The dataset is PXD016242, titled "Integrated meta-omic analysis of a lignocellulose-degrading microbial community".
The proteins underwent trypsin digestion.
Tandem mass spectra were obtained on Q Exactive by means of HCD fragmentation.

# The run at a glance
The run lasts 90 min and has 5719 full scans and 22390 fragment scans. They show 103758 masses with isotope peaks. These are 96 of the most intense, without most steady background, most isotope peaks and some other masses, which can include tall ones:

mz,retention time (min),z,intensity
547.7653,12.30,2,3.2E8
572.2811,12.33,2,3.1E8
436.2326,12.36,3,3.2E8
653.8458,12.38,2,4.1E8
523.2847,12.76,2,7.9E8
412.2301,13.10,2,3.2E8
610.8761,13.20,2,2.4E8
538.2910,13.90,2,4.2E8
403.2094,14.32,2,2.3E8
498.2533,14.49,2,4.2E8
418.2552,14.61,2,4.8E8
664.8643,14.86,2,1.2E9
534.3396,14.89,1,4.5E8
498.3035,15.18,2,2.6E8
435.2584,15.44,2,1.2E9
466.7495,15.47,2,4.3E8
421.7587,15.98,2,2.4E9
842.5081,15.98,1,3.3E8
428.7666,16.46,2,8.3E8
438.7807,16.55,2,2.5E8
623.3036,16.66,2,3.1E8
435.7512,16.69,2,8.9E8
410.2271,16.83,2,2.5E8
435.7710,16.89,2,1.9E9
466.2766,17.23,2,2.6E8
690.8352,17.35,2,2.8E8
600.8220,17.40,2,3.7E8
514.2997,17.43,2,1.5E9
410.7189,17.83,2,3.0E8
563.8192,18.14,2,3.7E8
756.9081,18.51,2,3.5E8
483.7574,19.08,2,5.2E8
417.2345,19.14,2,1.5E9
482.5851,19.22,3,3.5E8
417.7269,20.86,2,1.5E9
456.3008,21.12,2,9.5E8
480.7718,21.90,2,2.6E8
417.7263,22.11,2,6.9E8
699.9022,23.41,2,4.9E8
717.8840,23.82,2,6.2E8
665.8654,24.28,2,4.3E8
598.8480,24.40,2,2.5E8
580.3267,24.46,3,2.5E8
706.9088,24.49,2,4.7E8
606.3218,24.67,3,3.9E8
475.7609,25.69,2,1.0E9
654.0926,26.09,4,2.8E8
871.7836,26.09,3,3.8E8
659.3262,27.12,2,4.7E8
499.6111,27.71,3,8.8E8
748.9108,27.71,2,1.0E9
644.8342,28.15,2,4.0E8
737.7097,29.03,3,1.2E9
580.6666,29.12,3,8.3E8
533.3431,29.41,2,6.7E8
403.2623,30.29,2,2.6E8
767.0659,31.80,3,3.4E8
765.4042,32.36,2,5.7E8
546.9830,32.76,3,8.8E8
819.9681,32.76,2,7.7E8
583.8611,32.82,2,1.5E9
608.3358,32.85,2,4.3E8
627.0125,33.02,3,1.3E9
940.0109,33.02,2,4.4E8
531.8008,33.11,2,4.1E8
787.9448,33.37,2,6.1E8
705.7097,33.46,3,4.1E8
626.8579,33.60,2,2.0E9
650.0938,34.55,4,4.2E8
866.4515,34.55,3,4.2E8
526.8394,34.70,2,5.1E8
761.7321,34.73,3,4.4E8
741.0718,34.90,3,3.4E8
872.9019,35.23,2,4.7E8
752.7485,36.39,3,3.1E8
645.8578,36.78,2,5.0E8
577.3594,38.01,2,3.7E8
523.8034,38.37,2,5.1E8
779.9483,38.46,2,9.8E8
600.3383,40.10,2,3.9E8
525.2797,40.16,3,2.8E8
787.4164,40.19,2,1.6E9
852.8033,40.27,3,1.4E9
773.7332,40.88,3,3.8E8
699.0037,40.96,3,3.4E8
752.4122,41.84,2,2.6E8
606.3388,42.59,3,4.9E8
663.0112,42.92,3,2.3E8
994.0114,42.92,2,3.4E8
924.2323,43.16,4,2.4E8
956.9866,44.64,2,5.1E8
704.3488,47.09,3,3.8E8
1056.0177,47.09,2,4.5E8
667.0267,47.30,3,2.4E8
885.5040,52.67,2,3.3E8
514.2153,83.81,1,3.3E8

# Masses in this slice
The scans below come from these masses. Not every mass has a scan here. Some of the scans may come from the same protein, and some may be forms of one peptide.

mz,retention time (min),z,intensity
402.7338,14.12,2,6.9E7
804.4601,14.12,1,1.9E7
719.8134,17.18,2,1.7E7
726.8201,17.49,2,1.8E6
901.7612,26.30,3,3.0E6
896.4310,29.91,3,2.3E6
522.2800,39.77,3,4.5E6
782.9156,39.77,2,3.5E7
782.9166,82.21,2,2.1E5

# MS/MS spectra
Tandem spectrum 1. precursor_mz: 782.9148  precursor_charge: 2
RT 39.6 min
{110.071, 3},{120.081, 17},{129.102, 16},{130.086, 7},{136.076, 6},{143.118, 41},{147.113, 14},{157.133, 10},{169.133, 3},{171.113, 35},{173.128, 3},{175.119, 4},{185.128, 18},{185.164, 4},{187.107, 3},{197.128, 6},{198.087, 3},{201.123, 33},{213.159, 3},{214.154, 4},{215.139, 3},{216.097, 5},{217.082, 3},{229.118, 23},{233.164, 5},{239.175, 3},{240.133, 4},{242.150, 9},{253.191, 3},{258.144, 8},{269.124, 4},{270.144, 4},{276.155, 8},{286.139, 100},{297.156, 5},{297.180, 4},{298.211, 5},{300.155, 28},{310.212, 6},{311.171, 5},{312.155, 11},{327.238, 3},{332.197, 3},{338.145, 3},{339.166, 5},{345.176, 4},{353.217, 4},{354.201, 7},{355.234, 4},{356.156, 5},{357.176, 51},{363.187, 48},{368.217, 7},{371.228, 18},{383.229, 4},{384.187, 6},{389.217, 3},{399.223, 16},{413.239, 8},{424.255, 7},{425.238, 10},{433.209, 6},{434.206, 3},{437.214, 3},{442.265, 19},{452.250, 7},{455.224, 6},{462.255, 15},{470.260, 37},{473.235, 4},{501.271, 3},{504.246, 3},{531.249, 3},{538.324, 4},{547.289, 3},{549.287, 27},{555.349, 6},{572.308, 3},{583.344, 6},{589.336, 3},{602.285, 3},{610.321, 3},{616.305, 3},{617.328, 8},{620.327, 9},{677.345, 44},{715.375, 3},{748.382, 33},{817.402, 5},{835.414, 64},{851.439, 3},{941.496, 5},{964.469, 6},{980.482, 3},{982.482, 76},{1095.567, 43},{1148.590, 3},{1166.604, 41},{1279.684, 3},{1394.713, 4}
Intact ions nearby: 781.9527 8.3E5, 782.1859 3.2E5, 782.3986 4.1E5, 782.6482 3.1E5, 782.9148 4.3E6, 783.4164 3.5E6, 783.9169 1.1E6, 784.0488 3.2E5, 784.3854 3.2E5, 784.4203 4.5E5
What it could be: {"GIDIALFSAGASVSEK": "near certain, 99%"}
Peak labels: 120.081 -> immonium F, 129.102 -> y1-H2O, 130.086 -> y1-NH3, 143.118 -> a2, 147.113 -> y1, 157.133 -> internal IA-CO, 171.113 -> b2, 185.128 -> internal IA, 187.107 -> internal SV, 198.087 -> internal SAG-H2O, 201.123 -> internal ID-CO, 216.097 -> internal SAG, 217.082 -> internal SE, 229.118 -> internal ID, 258.144 -> a3, 276.155 -> y2, 286.139 -> b3, 298.211 -> internal IAL, 300.155 -> internal DIA, 332.197 -> internal ALF, 345.176 -> y3-H2O, 363.187 -> y3, 371.228 -> a4, 399.223 -> b4, 413.239 -> internal IDIA, 442.265 -> a5, 452.250 -> b5-H2O, 462.255 -> y4, 470.260 -> b5, 549.287 -> y5, 555.349 -> a6, 583.344 -> b6, 620.327 -> y6, 677.345 -> y7, 748.382 -> y8, 817.402 -> y9-H2O, 835.414 -> y9, 964.469 -> y10-H2O, 982.482 -> y10, 1095.567 -> y11, 1148.590 -> y12-H2O, 1166.604 -> y12, 1279.684 -> y13, 1394.713 -> y14

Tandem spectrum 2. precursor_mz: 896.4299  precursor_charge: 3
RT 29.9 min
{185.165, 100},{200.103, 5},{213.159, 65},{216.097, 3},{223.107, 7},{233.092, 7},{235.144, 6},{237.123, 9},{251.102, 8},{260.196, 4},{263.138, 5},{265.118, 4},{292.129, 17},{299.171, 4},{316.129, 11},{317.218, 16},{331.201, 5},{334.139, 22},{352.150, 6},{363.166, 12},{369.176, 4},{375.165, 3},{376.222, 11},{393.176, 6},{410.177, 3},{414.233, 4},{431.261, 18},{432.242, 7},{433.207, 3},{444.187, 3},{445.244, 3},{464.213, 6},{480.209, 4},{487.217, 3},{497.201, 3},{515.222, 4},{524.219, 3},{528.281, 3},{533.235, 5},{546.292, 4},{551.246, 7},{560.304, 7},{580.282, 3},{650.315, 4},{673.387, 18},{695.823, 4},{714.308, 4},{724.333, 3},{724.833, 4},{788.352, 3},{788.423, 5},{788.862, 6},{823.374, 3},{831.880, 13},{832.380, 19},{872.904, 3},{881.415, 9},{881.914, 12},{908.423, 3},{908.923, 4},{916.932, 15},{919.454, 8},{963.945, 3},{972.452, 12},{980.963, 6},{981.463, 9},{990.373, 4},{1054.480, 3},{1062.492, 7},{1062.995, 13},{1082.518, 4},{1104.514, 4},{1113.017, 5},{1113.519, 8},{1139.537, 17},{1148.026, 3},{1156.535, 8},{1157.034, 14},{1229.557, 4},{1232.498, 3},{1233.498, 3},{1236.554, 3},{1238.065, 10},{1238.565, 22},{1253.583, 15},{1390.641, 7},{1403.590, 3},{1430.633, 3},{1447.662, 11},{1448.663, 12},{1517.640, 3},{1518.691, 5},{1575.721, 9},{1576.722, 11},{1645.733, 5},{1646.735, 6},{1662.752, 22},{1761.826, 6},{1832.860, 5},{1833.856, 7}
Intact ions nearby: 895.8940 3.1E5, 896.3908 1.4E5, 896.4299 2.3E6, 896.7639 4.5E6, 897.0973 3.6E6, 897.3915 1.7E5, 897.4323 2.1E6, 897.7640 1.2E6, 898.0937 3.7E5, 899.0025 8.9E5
What it could be: {"IVYSTYQAVSGAGHNGYMDLENGLK": "near certain, 99%"}
Peak labels: 185.165 -> a2, 200.103 -> internal QA, 213.159 -> b2, 216.097 -> internal SGA, 223.107 -> internal YS-CO, 233.092 -> internal YS-H2O, 235.144 -> internal VY-CO, 237.123 -> internal TY-CO, 251.102 -> internal YS, 260.196 -> y2, 263.138 -> internal VY, 265.118 -> internal TY, 292.129 -> internal YQ, 299.171 -> internal QAV, 317.218 -> y3, 334.139 -> internal YST-H2O, 352.150 -> internal YST, 363.166 -> internal YQA, 375.165 -> internal TYQ-H2O, 376.222 -> b3, 393.176 -> internal TYQ, 414.233 -> y4-NH3, 431.261 -> y4, 445.244 -> b4-H2O, 464.213 -> internal TYQA, 480.209 -> internal STYQ, 546.292 -> b5-H2O, 560.304 -> y5, 673.387 -> y6, 695.823 -> y12^2, 724.333 -> y13^2, 724.833 -> y13^2 isotope, 823.374 -> y16-NH3^2, 831.880 -> y16^2, 832.380 -> y16^2 isotope, 872.904 -> y17-NH3^2, 881.415 -> y17^2, 881.914 -> y17^2 isotope, 908.423 -> y18-NH3^2, 908.923 -> y18-NH3^2 isotope, 916.932 -> y18^2, 919.454 -> y8, 972.452 -> y19-NH3^2, 980.963 -> y19^2, 981.463 -> y19^2 isotope, 1062.492 -> y20^2, 1062.995 -> y20^2 isotope, 1082.518 -> y9, 1113.017 -> y21^2, 1113.519 -> y21^2 isotope, 1139.537 -> y10, 1148.026 -> y22-NH3^2, 1156.535 -> y22^2, 1157.034 -> y22^2 isotope, 1229.557 -> y23-NH3^2, 1236.554 -> y11-NH3, 1238.065 -> y23^2, 1238.565 -> y23^2 isotope, 1253.583 -> y11, 1390.641 -> y12, 1430.633 -> y13-NH3, 1447.662 -> y13, 1448.663 -> y13 isotope, 1518.691 -> y14, 1575.721 -> y15, 1576.722 -> y15 isotope, 1645.733 -> y16-NH3, 1646.735 -> y16-NH3 isotope, 1662.752 -> y16, 1761.826 -> y17, 1832.860 -> y18, 1833.856 -> y18 isotope

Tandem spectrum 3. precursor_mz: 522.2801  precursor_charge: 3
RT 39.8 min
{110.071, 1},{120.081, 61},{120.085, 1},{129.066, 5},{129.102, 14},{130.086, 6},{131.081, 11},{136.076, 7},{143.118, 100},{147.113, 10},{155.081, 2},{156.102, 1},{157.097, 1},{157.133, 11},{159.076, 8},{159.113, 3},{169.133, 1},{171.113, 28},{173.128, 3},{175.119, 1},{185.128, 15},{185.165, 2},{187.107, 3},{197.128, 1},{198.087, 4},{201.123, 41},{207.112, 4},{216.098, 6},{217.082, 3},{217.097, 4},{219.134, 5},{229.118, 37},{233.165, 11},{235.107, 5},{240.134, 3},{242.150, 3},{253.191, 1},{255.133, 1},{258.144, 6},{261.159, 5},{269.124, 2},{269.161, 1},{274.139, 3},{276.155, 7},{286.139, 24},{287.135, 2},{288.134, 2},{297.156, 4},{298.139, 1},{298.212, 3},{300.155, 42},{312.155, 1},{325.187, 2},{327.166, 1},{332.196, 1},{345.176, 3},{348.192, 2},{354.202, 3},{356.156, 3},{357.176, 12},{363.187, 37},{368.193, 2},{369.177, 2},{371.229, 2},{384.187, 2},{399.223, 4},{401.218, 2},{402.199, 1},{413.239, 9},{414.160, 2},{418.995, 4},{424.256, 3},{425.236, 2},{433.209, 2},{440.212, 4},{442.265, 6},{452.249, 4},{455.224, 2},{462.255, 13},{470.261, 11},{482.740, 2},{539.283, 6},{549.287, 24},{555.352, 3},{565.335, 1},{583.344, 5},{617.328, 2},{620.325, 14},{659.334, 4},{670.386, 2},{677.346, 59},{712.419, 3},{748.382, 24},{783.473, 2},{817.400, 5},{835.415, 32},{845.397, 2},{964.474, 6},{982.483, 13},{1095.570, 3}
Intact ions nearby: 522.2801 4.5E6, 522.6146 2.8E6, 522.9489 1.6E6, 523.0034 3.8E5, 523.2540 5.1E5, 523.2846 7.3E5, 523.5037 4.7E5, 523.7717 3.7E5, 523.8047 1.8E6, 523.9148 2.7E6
The same neutral mass as scan 1, in a different charge state and at about the same time. Shared peaks include that scan's y4, y5, y6, y7, y8, y9, y10 and y11.
What it could be: {"GIDIALFSAGASVSEK": "near certain, 99%"}
Peak labels: 120.081 -> immonium F, 129.066 -> internal AG, 129.102 -> y1-H2O, 130.086 -> y1-NH3, 131.081 -> internal SA-CO, 143.118 -> a2, 147.113 -> y1, 157.133 -> internal IA-CO, 159.076 -> internal SA, 159.113 -> internal SV-CO, 171.113 -> b2, 185.128 -> internal IA, 187.107 -> internal SV, 198.087 -> internal SAG-H2O, 201.123 -> internal ID-CO, 207.112 -> internal FS-CO, 216.098 -> internal SAG, 217.082 -> internal SE, 217.097 -> internal FS-H2O, 229.118 -> internal ID, 233.165 -> internal LF-CO, 235.107 -> internal FS, 258.144 -> a3, 261.159 -> internal LF, 274.139 -> internal SVS, 276.155 -> y2, 286.139 -> b3, 287.135 -> internal SAGA, 298.212 -> internal IAL, 300.155 -> internal DIA, 332.196 -> internal ALF, 345.176 -> y3-H2O, 348.192 -> internal LFS, 363.187 -> y3, 371.229 -> a4, 399.223 -> b4, 413.239 -> internal IDIA, 442.265 -> a5, 452.249 -> b5-H2O, 462.255 -> y4, 470.261 -> b5, 482.740 -> y10-H2O^2, 539.283 -> y11-H2O^2, 549.287 -> y5, 555.352 -> a6, 565.335 -> b6-H2O, 583.344 -> b6, 620.325 -> y6, 659.334 -> y7-H2O, 677.346 -> y7, 748.382 -> y8, 817.400 -> y9-H2O, 835.415 -> y9, 964.474 -> y10-H2O, 982.483 -> y10, 1095.570 -> y11

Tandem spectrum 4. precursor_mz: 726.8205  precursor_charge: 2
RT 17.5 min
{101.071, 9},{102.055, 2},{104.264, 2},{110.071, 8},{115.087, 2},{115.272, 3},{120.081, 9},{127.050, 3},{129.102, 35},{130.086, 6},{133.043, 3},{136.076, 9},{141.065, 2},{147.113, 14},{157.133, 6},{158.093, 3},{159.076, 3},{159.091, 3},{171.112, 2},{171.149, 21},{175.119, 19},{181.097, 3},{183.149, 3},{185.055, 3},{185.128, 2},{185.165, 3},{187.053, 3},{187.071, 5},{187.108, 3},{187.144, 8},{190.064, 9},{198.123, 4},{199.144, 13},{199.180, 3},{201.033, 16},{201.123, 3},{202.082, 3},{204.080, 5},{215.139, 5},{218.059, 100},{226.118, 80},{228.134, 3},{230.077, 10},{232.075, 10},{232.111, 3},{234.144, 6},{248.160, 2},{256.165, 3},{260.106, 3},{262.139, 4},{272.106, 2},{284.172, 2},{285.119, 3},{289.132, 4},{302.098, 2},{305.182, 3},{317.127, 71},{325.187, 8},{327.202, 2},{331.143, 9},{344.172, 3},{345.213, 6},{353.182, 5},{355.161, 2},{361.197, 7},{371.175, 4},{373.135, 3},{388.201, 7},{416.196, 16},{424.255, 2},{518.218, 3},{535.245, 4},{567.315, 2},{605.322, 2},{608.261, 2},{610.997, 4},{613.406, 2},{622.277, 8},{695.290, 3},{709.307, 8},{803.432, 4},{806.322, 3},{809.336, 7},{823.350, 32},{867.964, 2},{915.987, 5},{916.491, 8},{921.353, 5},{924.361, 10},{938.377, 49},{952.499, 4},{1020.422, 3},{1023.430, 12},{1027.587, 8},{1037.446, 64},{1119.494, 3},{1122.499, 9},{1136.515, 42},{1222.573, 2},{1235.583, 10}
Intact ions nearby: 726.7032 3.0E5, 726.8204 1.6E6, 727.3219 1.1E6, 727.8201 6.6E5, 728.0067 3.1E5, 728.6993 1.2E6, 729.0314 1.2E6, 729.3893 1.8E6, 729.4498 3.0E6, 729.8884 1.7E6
What it could be: {"GC(+57.02)VVVDNSSC(+71.04)WR": "very likely, 90%"}
Peak labels: 133.043 -> immonium C(cam), 158.093 -> y1-NH3, 159.091 -> immonium W, 171.149 -> internal VV-CO, 175.119 -> y1, 190.064 -> a2, 199.144 -> internal VV, 202.082 -> internal NS, 218.059 -> b2, 230.077 -> internal DN, 232.111 -> internal C(+57.02)V-CO, 260.106 -> internal C(+57.02)V, 289.132 -> a3, 317.127 -> b3, 344.172 -> y2-NH3, 361.197 -> y2, 388.201 -> a4, 416.196 -> b4, 518.218 -> y3-NH3, 535.245 -> y3, 622.277 -> y4, 709.307 -> y5, 806.322 -> y6-NH3, 823.350 -> y6, 921.353 -> y7-NH3, 938.377 -> y7, 1020.422 -> y8-NH3, 1037.446 -> y8, 1119.494 -> y9-NH3, 1136.515 -> y9, 1235.583 -> y10

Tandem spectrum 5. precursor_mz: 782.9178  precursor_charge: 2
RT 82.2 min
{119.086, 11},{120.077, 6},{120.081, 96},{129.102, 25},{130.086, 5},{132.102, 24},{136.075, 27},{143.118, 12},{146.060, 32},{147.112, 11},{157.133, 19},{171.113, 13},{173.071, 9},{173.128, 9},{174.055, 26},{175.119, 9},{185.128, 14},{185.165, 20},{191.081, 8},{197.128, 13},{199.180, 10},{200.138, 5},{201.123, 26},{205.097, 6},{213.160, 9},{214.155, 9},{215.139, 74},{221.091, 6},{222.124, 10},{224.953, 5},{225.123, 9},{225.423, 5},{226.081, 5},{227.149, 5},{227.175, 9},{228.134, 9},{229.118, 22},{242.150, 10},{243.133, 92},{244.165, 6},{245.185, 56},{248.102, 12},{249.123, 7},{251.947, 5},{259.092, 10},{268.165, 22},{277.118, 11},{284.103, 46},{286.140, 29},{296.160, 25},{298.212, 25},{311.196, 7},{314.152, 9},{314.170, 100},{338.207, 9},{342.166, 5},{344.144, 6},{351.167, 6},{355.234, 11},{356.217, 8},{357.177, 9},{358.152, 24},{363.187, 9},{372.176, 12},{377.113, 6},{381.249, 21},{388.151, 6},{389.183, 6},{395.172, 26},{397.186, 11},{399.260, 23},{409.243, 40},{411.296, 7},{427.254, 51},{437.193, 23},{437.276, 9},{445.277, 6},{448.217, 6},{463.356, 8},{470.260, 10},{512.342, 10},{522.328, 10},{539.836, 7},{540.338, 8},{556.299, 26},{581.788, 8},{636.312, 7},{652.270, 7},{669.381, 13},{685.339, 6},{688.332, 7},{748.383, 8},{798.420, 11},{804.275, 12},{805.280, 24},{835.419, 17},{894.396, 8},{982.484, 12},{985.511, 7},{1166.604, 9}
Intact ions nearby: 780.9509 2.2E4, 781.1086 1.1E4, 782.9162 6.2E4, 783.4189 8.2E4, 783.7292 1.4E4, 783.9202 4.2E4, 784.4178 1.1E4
The same neutral mass as scan 3, in a different charge state, but 42 min later. Shared peaks include that scan's b2, b3, b5, y1, y3, y8, y9 and y10.
What it could be: {"GIDIALFSAGASVSEK": "very likely, 90%"}
Peak labels: 120.081 -> immonium F, 129.102 -> y1-H2O, 130.086 -> y1-NH3, 143.118 -> a2, 147.112 -> y1, 171.113 -> b2, 286.140 -> b3, 363.187 -> y3, 470.260 -> b5, 748.383 -> y8, 835.419 -> y9, 982.484 -> y10, 1166.604 -> y12

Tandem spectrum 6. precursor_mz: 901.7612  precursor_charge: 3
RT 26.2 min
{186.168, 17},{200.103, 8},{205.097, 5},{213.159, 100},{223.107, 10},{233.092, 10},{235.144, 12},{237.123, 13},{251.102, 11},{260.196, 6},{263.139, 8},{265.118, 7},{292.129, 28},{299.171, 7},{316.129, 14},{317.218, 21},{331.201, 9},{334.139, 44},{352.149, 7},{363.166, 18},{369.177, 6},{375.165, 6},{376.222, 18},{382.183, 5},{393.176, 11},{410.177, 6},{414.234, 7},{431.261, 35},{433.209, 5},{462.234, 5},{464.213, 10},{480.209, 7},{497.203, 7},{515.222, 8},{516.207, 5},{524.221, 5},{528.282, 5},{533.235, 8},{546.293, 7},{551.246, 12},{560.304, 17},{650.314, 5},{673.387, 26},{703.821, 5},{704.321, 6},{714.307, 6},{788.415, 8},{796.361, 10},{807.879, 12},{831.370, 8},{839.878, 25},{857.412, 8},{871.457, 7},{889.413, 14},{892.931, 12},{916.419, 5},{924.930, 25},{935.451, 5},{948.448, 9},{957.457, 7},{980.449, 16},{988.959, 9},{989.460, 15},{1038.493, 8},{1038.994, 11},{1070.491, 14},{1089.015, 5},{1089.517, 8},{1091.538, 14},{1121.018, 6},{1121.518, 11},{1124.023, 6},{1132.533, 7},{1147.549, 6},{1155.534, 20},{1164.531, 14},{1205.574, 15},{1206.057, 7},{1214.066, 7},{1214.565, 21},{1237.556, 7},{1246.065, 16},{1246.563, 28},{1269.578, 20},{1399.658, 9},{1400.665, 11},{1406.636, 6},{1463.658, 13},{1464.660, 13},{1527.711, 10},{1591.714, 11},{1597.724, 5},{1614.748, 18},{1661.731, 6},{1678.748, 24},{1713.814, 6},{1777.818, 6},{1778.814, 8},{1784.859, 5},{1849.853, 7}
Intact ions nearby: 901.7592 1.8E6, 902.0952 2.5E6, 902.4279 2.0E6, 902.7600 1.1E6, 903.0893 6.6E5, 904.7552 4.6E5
Compared with scan 2, this peptide measures about 15.99 Da heavier. The peaks in common include that scan's b2, b3, y2, y3, y4, y5 and y6. Shifted by that mass, divided by the ion's charge: scan 2's y8 to 935.451, y10 to 1155.534, y11 to 1269.578, y12 to 1406.636, y12^2 to 703.821.
What it could be: {"IVYSTYQAVSGAGHNGYM(+15.99)DLENGLK": "near certain, 99%"}
Peak labels: 200.103 -> internal QA, 213.159 -> b2, 223.107 -> internal YS-CO, 233.092 -> internal YS-H2O, 235.144 -> internal VY-CO, 237.123 -> internal TY-CO, 251.102 -> internal YS, 260.196 -> y2, 263.139 -> internal VY, 265.118 -> internal TY, 292.129 -> internal YQ, 299.171 -> internal QAV, 317.218 -> y3, 334.139 -> internal YST-H2O, 352.149 -> internal YST, 363.166 -> internal YQA, 375.165 -> internal TYQ-H2O, 376.222 -> b3, 393.176 -> internal TYQ, 414.234 -> y4-NH3, 431.261 -> y4, 462.234 -> internal YQAV, 464.213 -> internal TYQA, 480.209 -> internal STYQ, 546.293 -> b5-H2O, 560.304 -> y5, 673.387 -> y6, 703.821 -> y12^2, 704.321 -> y12^2 isotope, 788.415 -> y7, 796.361 -> y15^2, 807.879 -> y16-CH4SO^2, 831.370 -> y16-NH3^2, 839.878 -> y16^2, 857.412 -> y17-CH4SO^2, 871.457 -> y8-CH4SO, 889.413 -> y17^2, 892.931 -> y18-CH4SO^2, 916.419 -> y18-NH3^2, 924.930 -> y18^2, 935.451 -> y8, 980.449 -> y19-NH3^2, 988.959 -> y19^2, 989.460 -> y19^2 isotope, 1038.493 -> y20-CH4SO^2, 1038.994 -> y20-CH4SO^2 isotope, 1070.491 -> y20^2, 1089.015 -> y21-CH4SO^2, 1089.517 -> y21-CH4SO^2 isotope, 1091.538 -> y10-CH4SO, 1121.018 -> y21^2, 1121.518 -> y21^2 isotope, 1132.533 -> y22-CH4SO^2, 1155.534 -> y10, 1164.531 -> y22^2, 1205.574 -> y11-CH4SO, 1214.066 -> y23-CH4SO^2, 1214.565 -> y23-CH4SO^2 isotope, 1237.556 -> y23-NH3^2, 1246.065 -> y23^2, 1246.563 -> y23^2 isotope, 1269.578 -> y11, 1399.658 -> y13-CH4SO, 1400.665 -> y13-CH4SO isotope, 1406.636 -> y12, 1463.658 -> y13, 1464.660 -> y13 isotope, 1527.711 -> y15-CH4SO, 1591.714 -> y15, 1614.748 -> y16-CH4SO, 1661.731 -> y16-NH3, 1678.748 -> y16, 1713.814 -> y17-CH4SO, 1777.818 -> y17, 1778.814 -> y17 isotope, 1784.859 -> y18-CH4SO

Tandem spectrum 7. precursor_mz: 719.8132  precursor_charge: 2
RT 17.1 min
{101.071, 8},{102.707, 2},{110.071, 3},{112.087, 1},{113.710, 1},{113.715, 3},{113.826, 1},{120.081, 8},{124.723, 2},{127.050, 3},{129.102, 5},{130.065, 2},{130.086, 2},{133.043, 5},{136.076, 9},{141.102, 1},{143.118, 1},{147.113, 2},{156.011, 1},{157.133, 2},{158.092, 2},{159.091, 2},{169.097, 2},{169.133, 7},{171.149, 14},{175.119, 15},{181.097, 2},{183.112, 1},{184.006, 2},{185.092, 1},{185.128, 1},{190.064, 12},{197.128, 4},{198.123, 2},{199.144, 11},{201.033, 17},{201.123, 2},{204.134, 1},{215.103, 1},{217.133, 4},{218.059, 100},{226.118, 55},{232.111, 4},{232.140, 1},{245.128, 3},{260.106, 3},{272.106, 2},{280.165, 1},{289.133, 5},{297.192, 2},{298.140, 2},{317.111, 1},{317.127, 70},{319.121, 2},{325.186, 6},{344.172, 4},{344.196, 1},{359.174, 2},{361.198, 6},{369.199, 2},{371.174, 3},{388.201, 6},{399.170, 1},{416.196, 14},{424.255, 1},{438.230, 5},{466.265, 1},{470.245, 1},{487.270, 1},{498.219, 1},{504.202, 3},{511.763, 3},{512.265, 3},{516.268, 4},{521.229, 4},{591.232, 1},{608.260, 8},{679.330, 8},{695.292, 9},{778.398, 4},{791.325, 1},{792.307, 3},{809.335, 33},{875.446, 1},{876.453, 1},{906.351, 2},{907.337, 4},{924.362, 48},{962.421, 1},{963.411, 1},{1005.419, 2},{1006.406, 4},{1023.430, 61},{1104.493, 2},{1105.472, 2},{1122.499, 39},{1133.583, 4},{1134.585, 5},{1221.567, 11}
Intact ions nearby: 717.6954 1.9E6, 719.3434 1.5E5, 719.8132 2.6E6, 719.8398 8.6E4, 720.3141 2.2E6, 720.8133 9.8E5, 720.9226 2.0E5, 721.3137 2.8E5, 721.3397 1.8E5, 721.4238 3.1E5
Compared with scan 4, this peptide measures about 14.01 Da lighter. Recurring here: that scan's b2, b3, b4, y1 and y2. Moved by the same mass: that scan's y3 to 521.229, y4 to 608.260, y5 to 695.292, y6 to 809.335, y7 to 924.362.
What it could be: {"GC(+57.02)VVVDNSSC(+57.02)WR": "near certain, 99%"}
Peak labels: 112.087 -> immonium R-NH3, 133.043 -> immonium C(cam), 158.092 -> y1-NH3, 159.091 -> immonium W, 171.149 -> internal VV-CO, 175.119 -> y1, 190.064 -> a2, 199.144 -> internal VV, 215.103 -> internal VD, 218.059 -> b2, 232.111 -> internal C(+57.02)V-CO, 260.106 -> internal C(+57.02)V, 289.133 -> a3, 317.111 -> internal DNS, 317.127 -> b3, 344.172 -> y2-NH3, 359.174 -> internal C(+57.02)VV, 361.198 -> y2, 388.201 -> a4, 416.196 -> b4, 504.202 -> y3-NH3, 521.229 -> y3, 591.232 -> y4-NH3, 608.260 -> y4, 695.292 -> y5, 791.325 -> y6-H2O, 792.307 -> y6-NH3, 809.335 -> y6, 906.351 -> y7-H2O, 907.337 -> y7-NH3, 924.362 -> y7, 1005.419 -> y8-H2O, 1006.406 -> y8-NH3, 1023.430 -> y8, 1104.493 -> y9-H2O, 1105.472 -> y9-NH3, 1122.499 -> y9, 1221.567 -> y10

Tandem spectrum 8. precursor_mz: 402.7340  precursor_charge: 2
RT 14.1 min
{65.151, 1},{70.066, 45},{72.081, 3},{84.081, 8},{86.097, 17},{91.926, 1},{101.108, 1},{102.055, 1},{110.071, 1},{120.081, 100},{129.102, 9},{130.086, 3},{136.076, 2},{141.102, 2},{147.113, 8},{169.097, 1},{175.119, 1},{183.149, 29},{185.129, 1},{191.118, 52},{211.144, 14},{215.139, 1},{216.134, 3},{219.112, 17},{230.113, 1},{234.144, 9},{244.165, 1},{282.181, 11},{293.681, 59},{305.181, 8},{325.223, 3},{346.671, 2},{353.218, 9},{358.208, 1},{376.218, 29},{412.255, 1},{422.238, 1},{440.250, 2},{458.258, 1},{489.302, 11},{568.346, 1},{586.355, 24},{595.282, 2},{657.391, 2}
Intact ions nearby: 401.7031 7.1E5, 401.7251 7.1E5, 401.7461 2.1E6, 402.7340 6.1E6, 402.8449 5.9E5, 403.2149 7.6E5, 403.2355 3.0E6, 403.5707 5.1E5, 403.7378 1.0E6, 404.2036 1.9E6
What it could be: {"FAPIAASK": "near certain, 99%"}
Peak labels: 70.066 -> immonium P, 84.081 -> immonium K-NH3, 86.097 -> immonium L/I, 101.108 -> immonium K, 120.081 -> immonium F, 129.102 -> y1-H2O, 130.086 -> y1-NH3, 141.102 -> internal AP-CO, 147.113 -> y1, 169.097 -> internal AP, 183.149 -> internal PI-CO, 185.129 -> internal IA, 191.118 -> a2, 211.144 -> internal PI, 216.134 -> y2-H2O, 219.112 -> b2, 230.113 -> internal AAS, 234.144 -> y2, 282.181 -> internal API, 293.681 -> y6^2, 305.181 -> y3, 353.218 -> internal APIA, 358.208 -> y4-H2O, 376.218 -> y4, 440.250 -> internal PIAAS, 489.302 -> y5, 568.346 -> y6-H2O, 586.355 -> y6, 657.391 -> y7

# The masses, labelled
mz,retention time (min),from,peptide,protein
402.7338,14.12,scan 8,FAPIAASK,asd
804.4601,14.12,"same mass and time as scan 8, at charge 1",FAPIAASK,asd
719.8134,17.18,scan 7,GC(+57.02)VVVDNSSC(+57.02)WR,asd
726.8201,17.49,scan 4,GC(+57.02)VVVDNSSC(+71.04)WR,asd
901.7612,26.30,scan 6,IVYSTYQAVSGAGHNGYM(+15.99)DLENGLK,asd
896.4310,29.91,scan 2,IVYSTYQAVSGAGHNGYMDLENGLK,asd
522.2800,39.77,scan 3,GIDIALFSAGASVSEK,asd
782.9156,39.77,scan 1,GIDIALFSAGASVSEK,asd
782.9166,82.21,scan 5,GIDIALFSAGASVSEK,asd

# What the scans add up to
- Scans 1, 2, 3, 4, 5, 6, 7 and 8: 4 peptides of Aspartate-semialdehyde dehydrogenase (asd, A3DE16, Acetivibrio thermocellus). These scans cover residues 66-101 and 151-175 of its 332 residues.